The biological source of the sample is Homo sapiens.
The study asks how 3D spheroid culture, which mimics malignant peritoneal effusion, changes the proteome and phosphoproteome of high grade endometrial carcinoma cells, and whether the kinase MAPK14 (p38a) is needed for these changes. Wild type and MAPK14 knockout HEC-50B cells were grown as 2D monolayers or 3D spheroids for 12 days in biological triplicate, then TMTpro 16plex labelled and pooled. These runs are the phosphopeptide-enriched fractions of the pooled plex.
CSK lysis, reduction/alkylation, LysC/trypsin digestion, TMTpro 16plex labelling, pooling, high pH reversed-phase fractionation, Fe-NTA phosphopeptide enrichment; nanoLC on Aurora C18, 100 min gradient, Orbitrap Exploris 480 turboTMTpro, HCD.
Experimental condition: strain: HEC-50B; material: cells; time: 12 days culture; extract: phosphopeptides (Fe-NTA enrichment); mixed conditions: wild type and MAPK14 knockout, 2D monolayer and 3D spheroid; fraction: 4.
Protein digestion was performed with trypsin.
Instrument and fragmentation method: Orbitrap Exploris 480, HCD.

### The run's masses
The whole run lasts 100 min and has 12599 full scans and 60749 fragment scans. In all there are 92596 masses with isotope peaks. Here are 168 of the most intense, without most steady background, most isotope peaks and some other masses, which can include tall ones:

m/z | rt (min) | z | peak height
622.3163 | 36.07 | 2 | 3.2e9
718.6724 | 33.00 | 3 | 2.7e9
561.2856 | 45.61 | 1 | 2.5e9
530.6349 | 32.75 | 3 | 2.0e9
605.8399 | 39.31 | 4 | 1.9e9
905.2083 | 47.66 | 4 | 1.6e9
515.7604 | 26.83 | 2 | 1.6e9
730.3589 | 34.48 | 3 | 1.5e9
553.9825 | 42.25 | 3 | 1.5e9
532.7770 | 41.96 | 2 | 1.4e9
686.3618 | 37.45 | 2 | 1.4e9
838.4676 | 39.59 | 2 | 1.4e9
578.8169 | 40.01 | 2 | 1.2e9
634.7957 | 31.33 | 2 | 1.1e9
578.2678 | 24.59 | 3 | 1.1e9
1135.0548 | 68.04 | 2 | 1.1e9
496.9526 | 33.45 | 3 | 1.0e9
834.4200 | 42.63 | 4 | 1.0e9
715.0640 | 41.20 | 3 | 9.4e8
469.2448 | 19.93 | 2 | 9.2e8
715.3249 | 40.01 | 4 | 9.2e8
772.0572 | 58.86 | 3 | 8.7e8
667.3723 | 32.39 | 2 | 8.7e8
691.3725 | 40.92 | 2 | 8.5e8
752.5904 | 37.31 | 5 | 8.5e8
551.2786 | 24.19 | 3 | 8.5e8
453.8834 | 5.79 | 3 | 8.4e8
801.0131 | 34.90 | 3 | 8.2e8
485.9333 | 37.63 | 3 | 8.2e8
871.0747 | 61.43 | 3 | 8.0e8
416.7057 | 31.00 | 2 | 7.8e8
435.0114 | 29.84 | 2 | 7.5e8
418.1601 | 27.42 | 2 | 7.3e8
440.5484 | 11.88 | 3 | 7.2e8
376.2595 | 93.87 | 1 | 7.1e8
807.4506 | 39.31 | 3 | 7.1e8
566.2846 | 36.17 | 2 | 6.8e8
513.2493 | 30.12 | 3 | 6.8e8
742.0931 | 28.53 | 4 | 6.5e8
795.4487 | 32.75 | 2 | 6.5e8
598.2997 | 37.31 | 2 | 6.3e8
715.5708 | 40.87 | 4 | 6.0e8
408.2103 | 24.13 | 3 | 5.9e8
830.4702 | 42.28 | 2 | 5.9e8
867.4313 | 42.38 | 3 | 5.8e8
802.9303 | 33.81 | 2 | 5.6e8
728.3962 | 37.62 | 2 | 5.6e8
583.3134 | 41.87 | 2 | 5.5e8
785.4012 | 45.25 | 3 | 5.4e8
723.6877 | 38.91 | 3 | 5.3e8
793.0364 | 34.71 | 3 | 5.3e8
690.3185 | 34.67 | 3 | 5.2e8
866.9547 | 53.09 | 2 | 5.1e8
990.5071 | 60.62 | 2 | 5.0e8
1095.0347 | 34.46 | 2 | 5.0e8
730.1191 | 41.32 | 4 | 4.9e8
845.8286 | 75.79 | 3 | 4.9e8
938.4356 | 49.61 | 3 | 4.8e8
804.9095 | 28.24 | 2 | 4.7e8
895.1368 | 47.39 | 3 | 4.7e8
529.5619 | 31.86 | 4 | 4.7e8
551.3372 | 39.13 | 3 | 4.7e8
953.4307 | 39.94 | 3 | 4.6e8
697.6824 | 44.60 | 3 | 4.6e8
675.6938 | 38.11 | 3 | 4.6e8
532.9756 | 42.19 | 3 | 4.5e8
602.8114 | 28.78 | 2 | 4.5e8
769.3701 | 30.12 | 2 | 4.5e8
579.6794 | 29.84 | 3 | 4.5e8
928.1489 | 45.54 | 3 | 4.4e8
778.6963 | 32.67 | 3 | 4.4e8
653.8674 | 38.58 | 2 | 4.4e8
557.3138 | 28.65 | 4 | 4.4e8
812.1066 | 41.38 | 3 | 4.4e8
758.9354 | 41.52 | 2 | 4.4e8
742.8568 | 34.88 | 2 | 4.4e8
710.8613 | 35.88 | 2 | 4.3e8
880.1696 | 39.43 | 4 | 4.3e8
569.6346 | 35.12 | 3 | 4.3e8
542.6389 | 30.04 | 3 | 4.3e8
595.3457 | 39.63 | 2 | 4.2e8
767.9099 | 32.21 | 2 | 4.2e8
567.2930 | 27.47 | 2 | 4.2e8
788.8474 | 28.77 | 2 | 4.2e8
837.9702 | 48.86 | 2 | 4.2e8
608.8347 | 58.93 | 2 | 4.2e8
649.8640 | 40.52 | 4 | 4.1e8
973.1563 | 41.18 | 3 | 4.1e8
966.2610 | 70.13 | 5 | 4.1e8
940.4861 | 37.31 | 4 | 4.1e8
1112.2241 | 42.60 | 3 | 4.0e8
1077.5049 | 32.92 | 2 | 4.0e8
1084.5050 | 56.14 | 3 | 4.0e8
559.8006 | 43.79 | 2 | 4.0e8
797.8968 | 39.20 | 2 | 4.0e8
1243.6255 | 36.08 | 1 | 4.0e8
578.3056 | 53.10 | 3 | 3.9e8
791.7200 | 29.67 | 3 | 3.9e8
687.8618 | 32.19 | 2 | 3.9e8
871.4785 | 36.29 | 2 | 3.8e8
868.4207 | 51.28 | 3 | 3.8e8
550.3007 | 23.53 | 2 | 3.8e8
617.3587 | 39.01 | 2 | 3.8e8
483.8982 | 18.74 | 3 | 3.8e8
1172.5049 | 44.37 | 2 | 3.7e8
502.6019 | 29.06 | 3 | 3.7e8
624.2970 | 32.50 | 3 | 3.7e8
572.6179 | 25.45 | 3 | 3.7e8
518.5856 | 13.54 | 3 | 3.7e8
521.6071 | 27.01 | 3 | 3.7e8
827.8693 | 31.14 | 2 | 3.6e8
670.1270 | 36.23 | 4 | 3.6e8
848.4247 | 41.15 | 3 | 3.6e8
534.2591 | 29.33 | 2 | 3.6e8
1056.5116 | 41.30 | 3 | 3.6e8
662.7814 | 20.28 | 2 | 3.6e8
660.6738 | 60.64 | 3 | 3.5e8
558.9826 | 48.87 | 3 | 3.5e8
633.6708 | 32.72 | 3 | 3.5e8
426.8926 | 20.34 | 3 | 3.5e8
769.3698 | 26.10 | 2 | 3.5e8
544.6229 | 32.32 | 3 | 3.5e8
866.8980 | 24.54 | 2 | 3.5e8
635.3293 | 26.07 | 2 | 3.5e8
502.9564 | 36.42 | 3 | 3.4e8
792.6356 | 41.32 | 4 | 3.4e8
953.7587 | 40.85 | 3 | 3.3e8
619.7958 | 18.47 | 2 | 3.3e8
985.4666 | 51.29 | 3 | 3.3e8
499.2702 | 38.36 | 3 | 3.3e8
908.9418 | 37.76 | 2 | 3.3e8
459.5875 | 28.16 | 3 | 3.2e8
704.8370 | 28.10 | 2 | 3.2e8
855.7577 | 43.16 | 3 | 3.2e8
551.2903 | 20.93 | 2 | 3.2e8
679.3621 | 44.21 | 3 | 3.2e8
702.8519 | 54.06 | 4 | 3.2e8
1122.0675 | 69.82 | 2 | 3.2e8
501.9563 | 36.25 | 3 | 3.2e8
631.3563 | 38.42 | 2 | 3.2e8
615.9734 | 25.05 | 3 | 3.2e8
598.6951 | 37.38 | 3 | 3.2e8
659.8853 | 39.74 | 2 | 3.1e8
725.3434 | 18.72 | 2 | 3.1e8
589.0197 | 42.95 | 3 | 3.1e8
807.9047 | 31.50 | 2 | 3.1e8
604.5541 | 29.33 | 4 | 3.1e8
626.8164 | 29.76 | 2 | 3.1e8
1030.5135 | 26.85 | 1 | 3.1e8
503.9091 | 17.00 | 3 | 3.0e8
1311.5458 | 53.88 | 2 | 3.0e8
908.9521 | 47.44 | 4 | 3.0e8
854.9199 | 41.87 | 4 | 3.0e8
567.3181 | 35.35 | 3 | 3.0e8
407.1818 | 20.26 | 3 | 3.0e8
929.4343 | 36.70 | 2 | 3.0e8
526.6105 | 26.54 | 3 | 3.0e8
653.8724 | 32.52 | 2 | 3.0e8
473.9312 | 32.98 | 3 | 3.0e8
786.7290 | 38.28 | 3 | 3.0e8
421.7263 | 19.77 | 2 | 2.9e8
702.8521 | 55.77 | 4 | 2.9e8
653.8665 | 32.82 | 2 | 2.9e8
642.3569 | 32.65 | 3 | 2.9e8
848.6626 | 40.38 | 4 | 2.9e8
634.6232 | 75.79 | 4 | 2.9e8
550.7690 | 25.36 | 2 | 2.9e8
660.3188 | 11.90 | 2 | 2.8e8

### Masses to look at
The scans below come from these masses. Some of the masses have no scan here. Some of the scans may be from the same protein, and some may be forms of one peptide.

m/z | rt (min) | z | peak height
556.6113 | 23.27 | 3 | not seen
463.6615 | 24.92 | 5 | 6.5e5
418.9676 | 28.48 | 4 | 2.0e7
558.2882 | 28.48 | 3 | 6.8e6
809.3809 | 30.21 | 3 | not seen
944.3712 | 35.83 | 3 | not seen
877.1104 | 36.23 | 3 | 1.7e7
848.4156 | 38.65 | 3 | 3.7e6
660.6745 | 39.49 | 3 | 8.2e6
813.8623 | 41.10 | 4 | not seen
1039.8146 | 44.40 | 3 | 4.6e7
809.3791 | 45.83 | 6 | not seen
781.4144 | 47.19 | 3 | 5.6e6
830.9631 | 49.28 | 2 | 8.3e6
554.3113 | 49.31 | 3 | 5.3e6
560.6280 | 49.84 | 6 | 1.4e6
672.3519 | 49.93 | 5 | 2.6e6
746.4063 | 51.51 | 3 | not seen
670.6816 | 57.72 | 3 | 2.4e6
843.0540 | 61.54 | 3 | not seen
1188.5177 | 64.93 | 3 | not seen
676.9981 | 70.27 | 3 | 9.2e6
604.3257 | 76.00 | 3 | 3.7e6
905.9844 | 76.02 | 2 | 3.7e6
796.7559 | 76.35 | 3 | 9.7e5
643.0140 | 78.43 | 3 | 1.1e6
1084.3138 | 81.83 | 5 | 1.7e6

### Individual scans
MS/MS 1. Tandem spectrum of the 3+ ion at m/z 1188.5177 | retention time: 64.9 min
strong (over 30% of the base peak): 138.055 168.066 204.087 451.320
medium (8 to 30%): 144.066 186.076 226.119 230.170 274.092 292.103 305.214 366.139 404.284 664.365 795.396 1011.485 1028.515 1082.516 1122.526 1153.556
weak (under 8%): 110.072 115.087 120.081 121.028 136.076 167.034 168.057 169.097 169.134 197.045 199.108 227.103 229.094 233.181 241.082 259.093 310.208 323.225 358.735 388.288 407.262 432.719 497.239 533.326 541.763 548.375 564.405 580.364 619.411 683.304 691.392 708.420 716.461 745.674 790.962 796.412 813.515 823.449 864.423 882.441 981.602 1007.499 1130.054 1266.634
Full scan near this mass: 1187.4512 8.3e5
Annotation:
451.320  y1
1153.556  b8
1082.516  b7
664.365  b3
305.214  tag ion
404.284  b1
1011.485  b6
1122.526  y7-98
533.326  b2
580.364  y2
708.420  y3
882.441  b5
1266.634  b9
136.076  imm. Y
823.449  y4
864.423  b5-18
1007.499  y6-98
691.392  y3-17
229.094  int(GNG)
Proposed sequence: [TMTpro]-VEMMSEAALNGNGDDLNNYDS[Phospho]DDQEK[TMTpro] via the M+1 peak
Estimated confidence: 0.50
Other possibilities: [TMTpro]-VEMMSEAALNGN[Deamidated]GDDLNNY[Phospho]DSDDQEK[TMTpro] - 0.20; [TMTpro]-VEMMSEAALN[Deamidated]GNGDDLNNY[Phospho]DSDDQEK[TMTpro] - 0.15
From: CAP-Gly domain-containing linker protein 1 (CLIP1, P30622)

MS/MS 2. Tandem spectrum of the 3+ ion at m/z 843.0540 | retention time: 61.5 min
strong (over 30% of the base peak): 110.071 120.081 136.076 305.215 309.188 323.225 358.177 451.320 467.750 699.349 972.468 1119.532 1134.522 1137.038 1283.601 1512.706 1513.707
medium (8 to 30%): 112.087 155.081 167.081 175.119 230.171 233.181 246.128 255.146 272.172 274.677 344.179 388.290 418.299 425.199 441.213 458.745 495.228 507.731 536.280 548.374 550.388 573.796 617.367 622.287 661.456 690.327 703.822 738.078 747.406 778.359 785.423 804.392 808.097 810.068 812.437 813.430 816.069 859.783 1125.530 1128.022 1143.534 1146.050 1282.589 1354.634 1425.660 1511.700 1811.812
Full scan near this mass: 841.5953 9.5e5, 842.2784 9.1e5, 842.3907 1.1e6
Annotation:
136.076  imm. Y
1513.707  y12 2nd isotope
309.188  b3-98^2+
699.349  y5
1512.706  y12 isotope
972.468  y7
1119.532  y8
305.215  tag ion
358.177  b3^2+
1283.601  y9 isotope
120.081  imm. F
458.745  b6-98^2+
175.119  y1
622.287  b9^2+
272.172  y2
255.146  y2-17
536.280  y4
1511.700  y12
703.822  b10^2+
507.731  b6^2+
617.367  b3-98
812.437  y6
112.087  imm. R-17
1282.589  y9
274.677  b2^2+
441.213  b5-18^2+
Proposed sequence: [TMTpro]-SRS[Phospho]PSDSAAYFC[Carbamidomethyl]IYTYPR via the M+2 peak
Estimated confidence: 0.98
From: Sphingosine kinase 2 (SPHK2, Q9NRA0)

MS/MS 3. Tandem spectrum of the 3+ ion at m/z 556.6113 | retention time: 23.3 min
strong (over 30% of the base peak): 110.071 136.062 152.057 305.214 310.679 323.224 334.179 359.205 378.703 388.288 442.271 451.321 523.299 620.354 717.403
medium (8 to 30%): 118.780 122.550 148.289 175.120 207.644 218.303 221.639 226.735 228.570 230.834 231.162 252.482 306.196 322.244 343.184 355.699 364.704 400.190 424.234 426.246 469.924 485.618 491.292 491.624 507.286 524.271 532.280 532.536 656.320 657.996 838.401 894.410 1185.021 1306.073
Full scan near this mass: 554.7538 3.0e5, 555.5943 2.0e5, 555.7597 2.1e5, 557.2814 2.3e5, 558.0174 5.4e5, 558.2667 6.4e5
Annotation:
717.403  y7
620.354  y6
110.071  imm. H
523.299  y5
305.214  tag ion
310.679  y6^2+
378.703  b5-98^2+
442.271  b1
359.205  y7^2+
175.120  y1
343.184  b4-98^2+
426.246  y4
221.639  b1^2+
Proposed sequence: [TMTpro]-HSSS[Phospho]APPPPPPGR
Estimated confidence: 0.55
Other possibilities: [TMTpro]-HSS[Phospho]SAPPPPPPGR - 0.25; [TMTpro]-HS[Phospho]SSAPPPPPPGR - 0.20
These differ only in where the modification sits.
From: WAS/WASL-interacting protein family member 2 (WIPF2, Q8TF74)

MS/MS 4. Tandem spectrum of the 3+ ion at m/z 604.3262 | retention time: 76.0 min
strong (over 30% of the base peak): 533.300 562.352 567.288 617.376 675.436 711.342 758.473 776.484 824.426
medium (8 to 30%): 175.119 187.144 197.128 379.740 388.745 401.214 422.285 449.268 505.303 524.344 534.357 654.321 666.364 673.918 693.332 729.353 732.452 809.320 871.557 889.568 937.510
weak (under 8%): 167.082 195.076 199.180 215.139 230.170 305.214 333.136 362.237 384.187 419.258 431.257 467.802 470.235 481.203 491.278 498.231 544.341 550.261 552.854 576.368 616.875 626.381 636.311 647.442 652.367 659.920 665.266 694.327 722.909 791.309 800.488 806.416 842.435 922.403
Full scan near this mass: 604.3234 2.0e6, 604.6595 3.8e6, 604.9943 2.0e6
Annotation:
711.342  y7-98
562.352  b3
758.473  b5-18
776.484  b5
675.436  b4
824.426  y8-98
567.288  y5-98
401.214  y3
449.268  b2
175.119  y1
534.357  a3
809.320  y7
187.144  int(LT-28)
197.128  int(LT-18)
871.557  b6-18
654.321  y6-98
937.510  y9-98
889.568  b6
333.136  y5^2+
470.235  y4-98
922.403  y8
791.309  y7-18
647.442  a4
362.237  b1
665.266  y5
544.341  b3-18
215.139  int(LT)
305.214  tag ion
384.187  y3-17
431.257  b2-18
Proposed sequence: [TMTpro]-GSLLTILGSPS[Phospho]PER
Estimated confidence: 0.99
From: Coiled-coil domain-containing protein 102A (CCDC102A, Q96A19)

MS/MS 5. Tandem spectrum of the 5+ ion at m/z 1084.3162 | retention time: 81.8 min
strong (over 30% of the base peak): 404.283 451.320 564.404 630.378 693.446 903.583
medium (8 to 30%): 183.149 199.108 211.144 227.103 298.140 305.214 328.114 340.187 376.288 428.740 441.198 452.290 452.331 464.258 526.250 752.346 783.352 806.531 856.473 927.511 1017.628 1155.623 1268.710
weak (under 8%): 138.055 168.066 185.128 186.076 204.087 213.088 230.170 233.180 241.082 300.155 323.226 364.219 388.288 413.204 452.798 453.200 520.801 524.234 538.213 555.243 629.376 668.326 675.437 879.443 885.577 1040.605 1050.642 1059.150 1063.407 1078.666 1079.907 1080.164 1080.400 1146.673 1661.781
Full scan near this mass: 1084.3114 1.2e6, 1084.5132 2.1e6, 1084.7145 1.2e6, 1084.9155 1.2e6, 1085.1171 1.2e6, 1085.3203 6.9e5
Annotation:
630.378  b3
404.283  b1
451.320  y1
564.404  y2
903.583  y5
693.446  y3
526.250  int(PEALD)
1155.623  b8
227.103  int(PE)
927.511  b6
856.473  b5
298.140  int(PEA)
1268.710  b9
328.114  int(PDD)
183.149  int(LP-28)
1017.628  y6
806.531  y4
340.187  int(PLE)
211.144  int(LP)
376.288  a1
199.108  int(PE-28)
441.198  int(DLPD)
305.214  tag ion
555.243  int(PDDLN)
300.155  int(ALD)
675.437  y3-18
668.326  int(PDDLNL)
524.234  int(PEPEA)
453.200  int(PEPE)
185.128  int(AL)
885.577  y5-18
1146.673  y7
213.088  int(PD)
Proposed sequence: [TMTpro]-VPEPEALDLPDDLNLDS[Phospho]EDK[TMTpro]NGGEDTDNEEGEEENPLEIK[TMTpro] via the M+2 peak
Estimated confidence: 0.35
Other possibilities: [TMTpro]-VPEPEALDLPDDLNLDS[Phospho]EDK[TMTpro]N[Deamidated]GGEDTDNEEGEEENPLEIK[TMTpro] via the M+1 peak - 0.25; [TMTpro]-VPEPEALDLPDDLNLDSEDK[TMTpro]NGGEDT[Phospho]DNEEGEEENPLEIK[TMTpro] via the M+2 peak - 0.15; [TMTpro]-VPEPEALDLPDDLNLDS[Phospho]EDK[TMTpro]NGGEDTDN[Deamidated]EEGEEENPLEIK[TMTpro] via the M+1 peak - 0.05
From: Midasin (MDN1, Q9NU22)

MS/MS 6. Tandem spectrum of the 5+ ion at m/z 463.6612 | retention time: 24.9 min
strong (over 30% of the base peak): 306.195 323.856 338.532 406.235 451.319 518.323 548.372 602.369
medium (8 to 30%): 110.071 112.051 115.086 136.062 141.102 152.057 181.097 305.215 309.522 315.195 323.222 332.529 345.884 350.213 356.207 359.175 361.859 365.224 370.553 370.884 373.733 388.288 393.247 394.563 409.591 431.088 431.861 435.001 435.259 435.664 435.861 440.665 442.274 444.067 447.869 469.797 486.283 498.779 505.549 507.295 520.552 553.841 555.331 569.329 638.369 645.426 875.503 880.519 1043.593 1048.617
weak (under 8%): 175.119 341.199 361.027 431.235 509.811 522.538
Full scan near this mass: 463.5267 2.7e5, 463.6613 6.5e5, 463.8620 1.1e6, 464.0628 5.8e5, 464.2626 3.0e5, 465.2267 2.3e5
Annotation:
518.323  y6^2+
602.369  y8^2+
548.372  y2
451.319  y1
110.071  imm. H
469.797  y5^2+
507.295  b6-98^2+
645.426  y3
305.215  tag ion
345.884  y6^3+
365.224  b3-17^2+
373.733  b3^2+
553.841  y7^2+
444.067  precursor-98^5+
509.811  y6-17^2+
Proposed sequence: [TMTpro]-RERPTS[Phospho]PAPHRPPK[TMTpro]
Estimated confidence: 0.98
From: NAD-dependent protein deacylase sirtuin-6 (SIRT6, Q8N6T7)

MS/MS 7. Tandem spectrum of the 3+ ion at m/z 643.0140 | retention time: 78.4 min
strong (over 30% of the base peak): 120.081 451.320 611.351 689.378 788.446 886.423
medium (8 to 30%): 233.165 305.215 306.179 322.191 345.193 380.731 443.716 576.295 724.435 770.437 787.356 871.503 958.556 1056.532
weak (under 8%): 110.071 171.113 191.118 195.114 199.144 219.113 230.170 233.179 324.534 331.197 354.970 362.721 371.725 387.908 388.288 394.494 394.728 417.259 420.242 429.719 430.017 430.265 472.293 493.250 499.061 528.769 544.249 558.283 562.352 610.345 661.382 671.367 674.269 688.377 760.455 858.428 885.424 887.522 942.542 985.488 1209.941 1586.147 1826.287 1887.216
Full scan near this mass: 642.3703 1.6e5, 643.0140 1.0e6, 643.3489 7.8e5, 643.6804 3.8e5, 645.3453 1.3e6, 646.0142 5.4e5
Annotation:
611.351  y2
689.378  b4-98
886.423  b5
451.320  y1
120.081  imm. F
788.446  b5-98
576.295  b3-98
724.435  y3
787.356  b4
871.503  y4
306.179  y2^2+
958.556  b7-98
305.215  tag ion
1056.532  b7
942.542  y5
420.242  b1
985.488  b6
858.428  a5
219.113  int(AF)
887.522  b6-98
171.113  int(VA)
191.118  int(AF-28)
674.269  b3
362.721  y3^2+
199.144  int(VV)
Proposed sequence: [TMTpro]-DSS[Phospho]LVVAFIC[Carbamidomethyl]K[TMTpro]
Estimated confidence: 0.60
Other possibilities: [TMTpro]-DS[Phospho]SLVVAFIC[Carbamidomethyl]K[TMTpro] - 0.40
These differ only in where the modification sits.
From: Zinc phosphodiesterase ELAC protein 2 (ELAC2, Q9BQ52)

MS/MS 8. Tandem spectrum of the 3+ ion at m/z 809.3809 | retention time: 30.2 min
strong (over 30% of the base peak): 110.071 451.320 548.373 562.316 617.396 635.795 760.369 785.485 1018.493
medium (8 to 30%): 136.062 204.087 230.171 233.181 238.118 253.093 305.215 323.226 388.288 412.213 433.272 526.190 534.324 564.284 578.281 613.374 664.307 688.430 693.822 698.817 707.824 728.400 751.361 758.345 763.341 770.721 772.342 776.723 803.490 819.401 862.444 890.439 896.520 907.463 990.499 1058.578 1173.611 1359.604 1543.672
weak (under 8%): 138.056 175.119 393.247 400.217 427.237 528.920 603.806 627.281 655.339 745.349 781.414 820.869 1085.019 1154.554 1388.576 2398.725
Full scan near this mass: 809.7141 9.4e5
Annotation:
548.373  y2
562.316  b2
785.485  y5-18
1018.493  b6
110.071  imm. H
617.396  y3-18
635.795  b8^2+
451.320  y1
890.439  b5
433.272  b1
305.215  tag ion
776.723  precursor-98^3+
664.307  b9^2+
819.401  b4
698.817  b10-98^2+
990.499  a6
1058.578  y8-98
763.341  b11-98^2+
253.093  int(HN[Deamidated])
534.324  a2
803.490  y5
862.444  a5
688.430  y4-18
1173.611  y9-98
578.281  b7^2+
627.281  b8-17^2+
393.247  y5-18^2+
Proposed sequence: [TMTpro]-QEPC[Carbamidomethyl]AQHN[Deamidated]GS[Phospho]EPASPK[TMTpro]
Estimated confidence: 0.90
From: NAD-dependent protein deacylase sirtuin-6 (SIRT6, Q8N6T7)

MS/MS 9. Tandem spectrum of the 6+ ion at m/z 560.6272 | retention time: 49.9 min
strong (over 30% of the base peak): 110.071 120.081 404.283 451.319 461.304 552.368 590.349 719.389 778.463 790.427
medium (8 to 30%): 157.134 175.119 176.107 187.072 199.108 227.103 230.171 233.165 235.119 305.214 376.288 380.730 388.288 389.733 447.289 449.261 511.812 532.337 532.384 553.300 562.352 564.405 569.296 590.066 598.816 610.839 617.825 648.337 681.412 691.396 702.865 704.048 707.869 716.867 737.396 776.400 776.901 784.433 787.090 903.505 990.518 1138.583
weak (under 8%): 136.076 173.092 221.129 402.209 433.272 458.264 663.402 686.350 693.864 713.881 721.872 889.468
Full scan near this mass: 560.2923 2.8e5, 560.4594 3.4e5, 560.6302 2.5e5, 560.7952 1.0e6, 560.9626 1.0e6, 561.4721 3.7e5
Annotation:
120.081  imm. F
110.071  imm. H
778.463  y4
719.389  b4
590.349  b3
404.283  b1
552.368  y2
790.427  b5
461.304  b2
451.319  y1
305.214  tag ion
610.839  y8^2+
681.412  y3
389.733  y4^2+
227.103  int(PE)
691.396  a4
376.288  a1
903.505  b6
235.119  int(PH)
199.108  int(PE-28)
449.261  y5-18^2+
562.352  a3
380.730  y4-18^2+
187.072  int(GE)
663.402  y3-18
458.264  y5^2+
402.209  int(TSGR)
173.092  int(TA)
713.881  y10-98^2+
Proposed sequence: [TMTpro]-VGEEALFTSGRPLTAHS[Phospho]PHAHPETK[TMTpro] via the M+1 peak
Estimated confidence: 0.90
From: Cingulin-like protein 1 (CGNL1, Q0VF96)

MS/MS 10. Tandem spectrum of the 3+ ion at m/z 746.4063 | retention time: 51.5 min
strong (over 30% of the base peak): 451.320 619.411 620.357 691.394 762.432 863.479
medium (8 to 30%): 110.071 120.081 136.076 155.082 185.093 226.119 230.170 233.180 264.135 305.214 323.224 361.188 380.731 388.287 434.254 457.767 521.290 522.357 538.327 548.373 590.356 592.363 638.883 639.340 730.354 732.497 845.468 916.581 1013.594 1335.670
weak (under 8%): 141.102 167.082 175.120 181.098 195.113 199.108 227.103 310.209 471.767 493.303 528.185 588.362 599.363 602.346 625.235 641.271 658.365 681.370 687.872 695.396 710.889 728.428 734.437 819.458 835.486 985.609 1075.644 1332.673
Annotation:
619.411  y3
451.320  y1
691.394  b4
863.479  b6
762.432  b5
620.357  b3
845.468  b6-18
305.214  tag ion
521.290  b2
638.883  y10-98^2+
434.254  b1
590.356  y9-98^2+
592.363  a3
916.581  y6
522.357  y2
639.340  y9^2+
185.093  int(PS)
732.497  y4
687.872  y10^2+
181.098  int(TP-18)
985.609  y7-98
602.346  b3-18
310.209  y3^2+
167.082  int(PS-18)
835.486  a6
734.437  a5
195.113  int(PP)
199.108  int(TP)
Proposed sequence: [TMTpro]-ESVAATPPPS[Phospho]PSLPAK[TMTpro]
Estimated confidence: 0.98
From: Low-density lipoprotein receptor-related protein 2 (LRP2, P98164)

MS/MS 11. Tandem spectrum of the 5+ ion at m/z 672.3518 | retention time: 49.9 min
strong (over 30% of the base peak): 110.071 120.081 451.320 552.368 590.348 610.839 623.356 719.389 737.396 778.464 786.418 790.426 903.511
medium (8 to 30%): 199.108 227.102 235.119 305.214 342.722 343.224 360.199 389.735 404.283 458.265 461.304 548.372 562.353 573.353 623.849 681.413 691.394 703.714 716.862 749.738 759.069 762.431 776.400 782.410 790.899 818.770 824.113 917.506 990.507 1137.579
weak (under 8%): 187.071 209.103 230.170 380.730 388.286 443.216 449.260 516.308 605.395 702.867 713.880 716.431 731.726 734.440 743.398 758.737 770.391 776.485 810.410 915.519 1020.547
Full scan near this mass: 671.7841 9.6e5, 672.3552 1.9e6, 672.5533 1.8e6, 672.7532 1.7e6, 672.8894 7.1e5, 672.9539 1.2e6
Annotation:
790.426  b5
778.464  y4
719.389  b4
590.348  b3
120.081  imm. F
552.368  y2
110.071  imm. H
903.511  b6
610.839  y8^2+
451.320  y1
404.283  b1
461.304  b2
389.735  y4^2+
681.413  y3
305.214  tag ion
235.119  int(PH)
458.265  y5^2+
227.102  int(PE)
691.394  a4
917.506  b15^2+
199.108  int(PE-28)
762.431  a5
562.353  a3
449.260  y5-18^2+
380.730  y4-18^2+
1020.547  b17-98^2+
915.519  y5
443.216  int(EEAL)
209.103  int(AH)
187.071  int(GE)
713.880  y10-98^2+
Proposed sequence: [TMTpro]-VGEEALFTSGRPLTAHS[Phospho]PHAHPETK[TMTpro]
Estimated confidence: 0.98
From: Cingulin-like protein 1 (CGNL1, Q0VF96)

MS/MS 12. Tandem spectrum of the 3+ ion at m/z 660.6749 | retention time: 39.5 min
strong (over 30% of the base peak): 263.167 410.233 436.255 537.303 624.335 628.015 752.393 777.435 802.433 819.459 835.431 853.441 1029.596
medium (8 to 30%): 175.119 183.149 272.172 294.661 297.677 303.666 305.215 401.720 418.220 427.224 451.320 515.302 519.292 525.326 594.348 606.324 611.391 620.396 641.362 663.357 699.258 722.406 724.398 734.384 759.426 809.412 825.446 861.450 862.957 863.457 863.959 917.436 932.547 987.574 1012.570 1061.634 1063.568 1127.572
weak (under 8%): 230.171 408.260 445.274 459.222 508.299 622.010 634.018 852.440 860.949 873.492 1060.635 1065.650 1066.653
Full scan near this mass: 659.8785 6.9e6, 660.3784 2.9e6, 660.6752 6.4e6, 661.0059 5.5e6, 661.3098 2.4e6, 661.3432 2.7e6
Annotation:
819.459  y7-98
410.233  y7-98^2+
752.393  b4
853.441  b5
1029.596  y9-98
628.015  precursor-98^3+
537.303  b2
624.335  b3
263.167  y4^2+
436.255  b1
835.431  b5-18
917.436  y7
606.324  b3-18
272.172  y2
525.326  y4
515.302  y9-98^2+
724.398  a4
734.384  b4-18
305.215  tag ion
825.446  a5
297.677  y5-98^2+
932.547  y8-98
1063.568  b7
1127.572  y9
722.406  y6-98
175.119  y1
519.292  b2-18
594.348  y5-98
408.260  a1
508.299  y4-17
459.222  y7^2+
Proposed sequence: [TMTpro]-MTSQTPLPQS[Phospho]PRPR
Estimated confidence: 0.99
From: BTB/POZ domain-containing protein KCTD14 (KCTD14, Q9BQ13)

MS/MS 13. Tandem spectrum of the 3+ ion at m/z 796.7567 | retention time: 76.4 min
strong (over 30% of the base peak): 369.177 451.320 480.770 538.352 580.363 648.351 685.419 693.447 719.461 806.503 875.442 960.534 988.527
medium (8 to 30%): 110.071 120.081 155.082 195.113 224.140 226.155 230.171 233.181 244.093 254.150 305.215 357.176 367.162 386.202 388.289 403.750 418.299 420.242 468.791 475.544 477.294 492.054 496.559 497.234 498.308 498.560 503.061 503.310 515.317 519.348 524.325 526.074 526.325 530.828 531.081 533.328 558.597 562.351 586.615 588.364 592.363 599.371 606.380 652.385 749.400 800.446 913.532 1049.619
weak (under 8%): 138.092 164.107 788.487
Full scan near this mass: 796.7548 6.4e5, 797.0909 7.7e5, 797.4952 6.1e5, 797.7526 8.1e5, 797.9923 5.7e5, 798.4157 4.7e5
Annotation:
988.527  b7-98
580.363  y2
451.320  y1
875.442  b6-98
693.447  y3
369.177  int(PGVD)
648.351  b3
497.234  int(PGVDQ)
515.317  b2-18
420.242  b1
305.215  tag ion
562.351  y2-18
254.150  int(PGV)
533.328  b2
749.400  b4
1049.619  y6
357.176  int(DQL)
Proposed sequence: [TMTpro]-DIDTGS[Phospho]IPGVDQLIEK[TMTpro]
Estimated confidence: 0.98
From: Cingulin-like protein 1 (CGNL1, Q0VF96)

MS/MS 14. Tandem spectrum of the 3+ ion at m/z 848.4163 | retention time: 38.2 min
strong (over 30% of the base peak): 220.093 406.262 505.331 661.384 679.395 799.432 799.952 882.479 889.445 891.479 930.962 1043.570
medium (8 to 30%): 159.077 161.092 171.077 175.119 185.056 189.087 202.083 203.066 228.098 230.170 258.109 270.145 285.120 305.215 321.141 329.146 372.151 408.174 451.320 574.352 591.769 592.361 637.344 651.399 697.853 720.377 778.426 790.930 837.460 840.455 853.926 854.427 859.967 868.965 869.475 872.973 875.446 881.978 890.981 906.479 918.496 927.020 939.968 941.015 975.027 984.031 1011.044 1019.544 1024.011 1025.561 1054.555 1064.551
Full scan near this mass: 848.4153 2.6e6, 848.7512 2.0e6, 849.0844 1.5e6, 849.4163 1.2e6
Annotation:
679.395  b4
930.962  b16-18^2+
220.093  y2
661.384  b4-18
889.445  b15^2+
1043.570  b8-98
891.479  b16-98^2+ isotope
406.262  b1
505.331  b2
592.361  b3
203.066  y2-17
171.077  int(ST-18)
890.981  b16-98^2+
939.968  b16^2+
697.853  b10^2+
840.455  b15-98^2+
189.087  int(ST)
305.215  tag ion
159.077  int(SA)
854.427  b14^2+ isotope
984.031  b18-98^2+
853.926  b14^2+
1024.011  b18-18^2+
321.141  y3
202.083  y2-18
161.092  int(ST-28)
574.352  b3-18
651.399  a4
1019.544  b19-98^2+
408.174  y4
Proposed sequence: [TMTpro]-TVSSPPTS[Phospho]PRPGSAATVSASTSN
Estimated confidence: 0.80
Other possibilities: [TMTpro]-TVSSPPT[Phospho]SPRPGSAATVSASTSN - 0.15
These differ only in where the modification sits.
From: Signal recognition particle subunit SRP72 (SRP72, O76094)

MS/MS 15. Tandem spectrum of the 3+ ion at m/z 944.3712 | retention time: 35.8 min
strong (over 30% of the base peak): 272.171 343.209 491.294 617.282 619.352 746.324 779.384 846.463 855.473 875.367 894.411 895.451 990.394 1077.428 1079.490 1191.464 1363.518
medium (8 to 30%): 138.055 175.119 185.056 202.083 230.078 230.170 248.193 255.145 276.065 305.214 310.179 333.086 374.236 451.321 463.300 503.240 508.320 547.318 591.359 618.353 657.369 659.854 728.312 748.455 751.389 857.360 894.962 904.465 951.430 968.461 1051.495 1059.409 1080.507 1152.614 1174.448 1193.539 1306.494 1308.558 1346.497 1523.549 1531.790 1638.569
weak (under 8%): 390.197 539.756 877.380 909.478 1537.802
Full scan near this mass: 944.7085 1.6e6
Annotation:
619.352  b2
491.294  b1
272.171  y2
875.367  y7
894.411  b4
617.282  y5
990.394  y8
1077.428  y9
1363.518  y12
1191.464  y10
746.324  y6
779.384  b3
343.209  y3
1079.490  b6
951.430  b5
503.240  y4
175.119  y1
305.214  tag ion
463.300  a1
1523.549  y13
333.086  int(C[Carbamidomethyl]DG)
1346.497  y12-17
276.065  int(C[Carbamidomethyl]D)
1051.495  a6
857.360  y7-18
255.145  y2-17
1308.558  b8
728.312  y6-18
1638.569  y14
1306.494  y11
591.359  a2
1193.539  b7
1174.448  y10-17
202.083  int(NS)
751.389  a3
230.078  int(ND)
1059.409  y9-18
877.380  b4-17
Proposed sequence: [TMTpro]-WQC[Carbamidomethyl]DGQNDC[Carbamidomethyl]GDNSDEENC[Carbamidomethyl]APR
Estimated confidence: 0.99
From: Low-density lipoprotein receptor-related protein 2 (LRP2, P98164)

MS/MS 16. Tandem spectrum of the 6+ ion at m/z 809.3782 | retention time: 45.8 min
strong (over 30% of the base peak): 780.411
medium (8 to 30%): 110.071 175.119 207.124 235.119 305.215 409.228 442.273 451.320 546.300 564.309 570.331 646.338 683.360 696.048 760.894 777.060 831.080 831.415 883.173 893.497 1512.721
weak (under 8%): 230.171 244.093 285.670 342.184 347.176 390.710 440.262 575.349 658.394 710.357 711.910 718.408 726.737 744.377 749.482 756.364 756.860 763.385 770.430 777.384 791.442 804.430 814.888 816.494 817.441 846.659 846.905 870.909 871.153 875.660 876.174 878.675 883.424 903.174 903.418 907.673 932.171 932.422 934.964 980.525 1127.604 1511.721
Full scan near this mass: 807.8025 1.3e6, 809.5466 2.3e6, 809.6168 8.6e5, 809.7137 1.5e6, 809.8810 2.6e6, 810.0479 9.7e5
Annotation: no assignments
Proposed sequence: unassigned

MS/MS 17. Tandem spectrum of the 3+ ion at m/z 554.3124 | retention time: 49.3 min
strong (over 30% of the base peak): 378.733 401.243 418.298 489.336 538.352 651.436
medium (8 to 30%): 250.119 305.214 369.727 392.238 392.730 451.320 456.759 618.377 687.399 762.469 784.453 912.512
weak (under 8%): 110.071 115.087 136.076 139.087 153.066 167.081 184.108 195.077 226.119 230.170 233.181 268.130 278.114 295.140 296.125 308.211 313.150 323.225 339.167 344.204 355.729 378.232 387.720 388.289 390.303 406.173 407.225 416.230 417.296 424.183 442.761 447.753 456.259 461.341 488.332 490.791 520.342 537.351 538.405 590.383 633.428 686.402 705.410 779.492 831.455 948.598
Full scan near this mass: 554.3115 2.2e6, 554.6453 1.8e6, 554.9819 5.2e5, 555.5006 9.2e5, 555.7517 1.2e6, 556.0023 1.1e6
Annotation:
538.352  y2
489.336  b2
418.298  b1
651.436  y3
687.399  b4-98
451.320  y1
762.469  y4-17
784.453  b5-98
305.214  tag ion
618.377  b3
912.512  b6-98
226.119  int(PQ)
390.303  a1
779.492  y4
633.428  y3-18
590.383  a3
461.341  a2
520.342  y2-18
Proposed sequence: [TMTpro]-LAES[Phospho]PQLSK[TMTpro]
Estimated confidence: 0.99
From: Coiled-coil domain-containing protein 102A (CCDC102A, Q96A19)

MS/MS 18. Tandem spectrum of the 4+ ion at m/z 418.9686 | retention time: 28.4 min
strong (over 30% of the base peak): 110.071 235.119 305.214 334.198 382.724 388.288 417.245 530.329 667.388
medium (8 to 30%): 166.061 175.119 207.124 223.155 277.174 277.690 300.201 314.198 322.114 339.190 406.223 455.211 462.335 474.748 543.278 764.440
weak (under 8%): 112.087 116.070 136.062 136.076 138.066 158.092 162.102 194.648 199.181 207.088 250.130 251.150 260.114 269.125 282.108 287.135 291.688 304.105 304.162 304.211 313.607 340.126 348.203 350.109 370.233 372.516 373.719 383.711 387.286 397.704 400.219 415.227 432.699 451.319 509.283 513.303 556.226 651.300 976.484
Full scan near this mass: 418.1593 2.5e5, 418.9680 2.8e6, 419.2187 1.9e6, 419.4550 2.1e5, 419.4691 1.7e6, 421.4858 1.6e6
Annotation:
305.214  tag ion
334.198  y3^2+
667.388  y3
382.724  y4^2+
764.440  y4
451.319  y1
373.719  y4-18^2+
136.076  imm. Y
Proposed sequence: [TMTpro]-M[Oxidation]Y[Phospho]LTPSEK[TMTpro]
Estimated confidence: 0.85
Other possibilities: [TMTpro]-M[Oxidation]YLT[Phospho]PSEK[TMTpro] - 0.05
These differ only in where the modification sits.
From: Cytoplasmic FMR1-interacting protein 1 (CYFIP1, Q7L576) (or a close relative)

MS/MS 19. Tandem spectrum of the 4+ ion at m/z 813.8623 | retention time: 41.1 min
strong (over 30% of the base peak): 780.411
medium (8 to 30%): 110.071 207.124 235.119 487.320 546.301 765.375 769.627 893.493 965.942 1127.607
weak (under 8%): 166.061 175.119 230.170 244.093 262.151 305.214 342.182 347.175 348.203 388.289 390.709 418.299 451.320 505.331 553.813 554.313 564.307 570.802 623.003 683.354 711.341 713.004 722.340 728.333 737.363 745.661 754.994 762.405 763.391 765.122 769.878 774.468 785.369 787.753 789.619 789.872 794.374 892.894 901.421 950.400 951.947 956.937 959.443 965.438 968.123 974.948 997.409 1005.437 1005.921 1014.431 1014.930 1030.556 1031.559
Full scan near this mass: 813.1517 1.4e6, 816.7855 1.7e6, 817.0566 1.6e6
Annotation:
780.411  y7
235.119  int(PH)
487.320  b2-98
207.124  int(PH-28)
893.493  y8
1127.607  y10
110.071  imm. H
546.301  y5
564.307  y10^2+
1014.930  b15-98^2+ isotope
683.354  y6
763.391  y7-17
305.214  tag ion
175.119  y1
342.182  y6^2+
1014.431  b15-98^2+
1030.556  y9
418.299  b1
390.709  y7^2+
244.093  int(NE)
892.894  b13-98^2+
348.203  int(PHL)
762.405  y7-18
Proposed sequence: [TMTpro]-LS[Phospho]PERSS[Phospho]DSESNENEPHLPHGVSQR
Estimated confidence: 0.10
Other possibilities: [TMTpro]-LS[Phospho]PERSSDS[Phospho]ESNENEPHLPHGVSQR - 0.10; [TMTpro]-LS[Phospho]PERSSDSES[Phospho]NENEPHLPHGVSQR - 0.10; [TMTpro]-LS[Phospho]PERS[Phospho]SDSESNENEPHLPHGVSQR - 0.10
These differ only in where the modification sits.
From: Zinc phosphodiesterase ELAC protein 2 (ELAC2, Q9BQ52), if the peptide is right

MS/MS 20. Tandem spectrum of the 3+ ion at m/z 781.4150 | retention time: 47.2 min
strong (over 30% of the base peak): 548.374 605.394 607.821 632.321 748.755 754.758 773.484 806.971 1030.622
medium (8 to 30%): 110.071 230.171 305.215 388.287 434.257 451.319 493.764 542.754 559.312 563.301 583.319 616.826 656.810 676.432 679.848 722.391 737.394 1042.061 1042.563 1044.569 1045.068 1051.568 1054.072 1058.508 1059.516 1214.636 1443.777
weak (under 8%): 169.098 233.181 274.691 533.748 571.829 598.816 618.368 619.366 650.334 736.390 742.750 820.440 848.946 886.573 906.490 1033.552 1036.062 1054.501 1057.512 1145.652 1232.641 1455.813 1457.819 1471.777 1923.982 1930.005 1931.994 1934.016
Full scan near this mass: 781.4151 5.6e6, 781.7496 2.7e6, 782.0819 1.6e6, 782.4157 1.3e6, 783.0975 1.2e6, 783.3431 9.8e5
Annotation:
773.484  y5
607.821  b8-98^2+
748.755  precursor-98^3+
632.321  b3-18
605.394  y3
1030.622  y8
548.374  y2
1214.636  b8-98
656.810  b8^2+
493.764  b6-98^2+
451.319  y1
305.215  tag ion
434.257  b1
676.432  y4
563.301  b2
542.754  b6^2+
679.848  b10-98^2+
650.334  b3
1145.652  y9
848.946  b14-98^2+
736.390  b11-98^2+
886.573  y6
1471.777  b11-98
274.691  y2^2+
169.098  int(PA)
820.440  b13-98^2+
533.748  b6-18^2+
Proposed sequence: [TMTpro]-EESPT[Phospho]RIN[Deamidated]GSIPAGPK[TMTpro]
Estimated confidence: 0.90
From: NAD-dependent protein deacylase sirtuin-6 (SIRT6, Q8N6T7)

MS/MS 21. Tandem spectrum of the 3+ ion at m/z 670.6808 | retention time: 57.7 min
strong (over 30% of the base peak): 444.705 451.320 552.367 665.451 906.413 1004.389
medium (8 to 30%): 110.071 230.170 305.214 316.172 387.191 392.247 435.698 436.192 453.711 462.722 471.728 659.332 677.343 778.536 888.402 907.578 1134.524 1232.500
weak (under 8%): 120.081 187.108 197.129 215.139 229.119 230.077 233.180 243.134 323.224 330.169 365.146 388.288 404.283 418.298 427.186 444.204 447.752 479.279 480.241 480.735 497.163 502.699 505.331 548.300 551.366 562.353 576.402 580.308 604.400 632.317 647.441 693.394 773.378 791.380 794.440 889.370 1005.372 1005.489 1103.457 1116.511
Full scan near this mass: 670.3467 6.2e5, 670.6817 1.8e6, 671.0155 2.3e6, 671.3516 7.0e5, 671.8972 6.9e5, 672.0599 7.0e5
Annotation:
552.367  y2
451.320  y1
1004.389  b6
906.413  b6-98
665.451  y3
392.247  b1
1232.500  b8
305.214  tag ion
778.536  y4
677.343  b4-98
1134.524  b8-98
907.578  y5
229.119  int(VE)
647.441  y3-18
215.139  int(LT)
889.370  b5
548.300  b3-98
1103.457  b7
230.077  int(ND)
791.380  b5-98
1005.489  b7-98
479.279  b2
243.134  int(EL)
197.129  int(LT-18)
Proposed sequence: [TMTpro]-SSS[Phospho]ENDVELLTK[TMTpro]
Estimated confidence: 0.95
From: FH2 domain-containing protein 1 (FHDC1, Q9C0D6)

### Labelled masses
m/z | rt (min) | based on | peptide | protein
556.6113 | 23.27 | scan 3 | [TMTpro]-HSSS[Phospho]APPPPPPGR (site uncertain) | WIPF2
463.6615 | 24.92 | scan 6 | [TMTpro]-RERPTS[Phospho]PAPHRPPK[TMTpro] | SIRT6
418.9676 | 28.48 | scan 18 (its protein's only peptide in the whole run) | [TMTpro]-M[Oxidation]Y[Phospho]LTPSEK[TMTpro] (site uncertain) | CYFIP1 (or a close relative) (rests on one peptide)
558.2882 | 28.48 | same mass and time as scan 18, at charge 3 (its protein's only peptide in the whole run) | [TMTpro]-M[Oxidation]Y[Phospho]LTPSEK[TMTpro] (site uncertain) | CYFIP1 (or a close relative) (rests on one peptide)
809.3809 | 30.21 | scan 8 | [TMTpro]-QEPC[Carbamidomethyl]AQHN[Deamidated]GS[Phospho]EPASPK[TMTpro] | SIRT6
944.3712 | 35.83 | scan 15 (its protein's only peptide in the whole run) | [TMTpro]-WQC[Carbamidomethyl]DGQNDC[Carbamidomethyl]GDNSDEENC[Carbamidomethyl]APR | LRP2 (rests on one peptide)
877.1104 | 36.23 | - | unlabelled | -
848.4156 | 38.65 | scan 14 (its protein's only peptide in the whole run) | [TMTpro]-TVSSPPTS[Phospho]PRPGSAATVSASTSN (site uncertain) | SRP72 (rests on one peptide)
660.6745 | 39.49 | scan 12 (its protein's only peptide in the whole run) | [TMTpro]-MTSQTPLPQS[Phospho]PRPR | KCTD14 (rests on one peptide)
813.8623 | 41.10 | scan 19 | [TMTpro]-LS[Phospho]PERSS[Phospho]DSESNENEPHLPHGVSQR (only a guess) | ELAC2, if the peptide is right
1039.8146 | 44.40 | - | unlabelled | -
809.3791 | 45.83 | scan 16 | unlabelled | -
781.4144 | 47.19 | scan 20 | [TMTpro]-EESPT[Phospho]RIN[Deamidated]GSIPAGPK[TMTpro] | SIRT6
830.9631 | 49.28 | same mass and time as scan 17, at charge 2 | [TMTpro]-LAES[Phospho]PQLSK[TMTpro] | CCDC102A
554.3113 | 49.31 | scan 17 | [TMTpro]-LAES[Phospho]PQLSK[TMTpro] | CCDC102A
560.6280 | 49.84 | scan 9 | [TMTpro]-VGEEALFTSGRPLTAHS[Phospho]PHAHPETK[TMTpro] via the M+1 peak | CGNL1
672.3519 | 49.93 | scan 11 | [TMTpro]-VGEEALFTSGRPLTAHS[Phospho]PHAHPETK[TMTpro] | CGNL1
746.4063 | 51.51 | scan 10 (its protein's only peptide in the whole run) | [TMTpro]-ESVAATPPPS[Phospho]PSLPAK[TMTpro] | LRP2 (rests on one peptide)
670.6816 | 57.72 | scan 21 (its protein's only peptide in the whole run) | [TMTpro]-SSS[Phospho]ENDVELLTK[TMTpro] | FHDC1 (rests on one peptide)
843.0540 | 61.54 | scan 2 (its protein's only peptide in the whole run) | [TMTpro]-SRS[Phospho]PSDSAAYFC[Carbamidomethyl]IYTYPR via the M+2 peak | SPHK2 (rests on one peptide)
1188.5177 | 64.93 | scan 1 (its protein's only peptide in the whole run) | [TMTpro]-VEMMSEAALNGNGDDLNNYDS[Phospho]DDQEK[TMTpro] via the M+1 peak (modification uncertain) | CLIP1 (rests on one peptide)
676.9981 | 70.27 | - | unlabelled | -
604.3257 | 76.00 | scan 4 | [TMTpro]-GSLLTILGSPS[Phospho]PER | CCDC102A
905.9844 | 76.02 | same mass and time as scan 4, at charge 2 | [TMTpro]-GSLLTILGSPS[Phospho]PER | CCDC102A
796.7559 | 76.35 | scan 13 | [TMTpro]-DIDTGS[Phospho]IPGVDQLIEK[TMTpro] | CGNL1
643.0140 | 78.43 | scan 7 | [TMTpro]-DSS[Phospho]LVVAFIC[Carbamidomethyl]K[TMTpro] (site uncertain) | ELAC2
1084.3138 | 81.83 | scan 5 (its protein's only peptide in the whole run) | [TMTpro]-VPEPEALDLPDDLNLDS[Phospho]EDK[TMTpro]NGGEDTDNEEGEEENPLEIK[TMTpro] via the M+2 peak (modification uncertain) | MDN1 (rests on one peptide)

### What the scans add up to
- Scans 4 and 17: 2 peptides of Coiled-coil domain-containing protein 102A (CCDC102A, Q96A19). These scans cover residues 9-31 of its 550 residues.
- Scans 6, 8 and 20: 3 peptides of NAD-dependent protein deacylase sirtuin-6 (SIRT6, Q8N6T7). These scans cover residues 301-346 of its 355 residues.
- Scans 9, 11 and 13: 2 peptides of Cingulin-like protein 1 (CGNL1, Q0VF96). These scans cover residues 245-269 and 344-359 of its 1302 residues.
- Scans 10 and 15: 2 peptides of Low-density lipoprotein receptor-related protein 2 (LRP2, P98164). These scans cover residues 3737-3757 and 4607-4622 of its 4655 residues.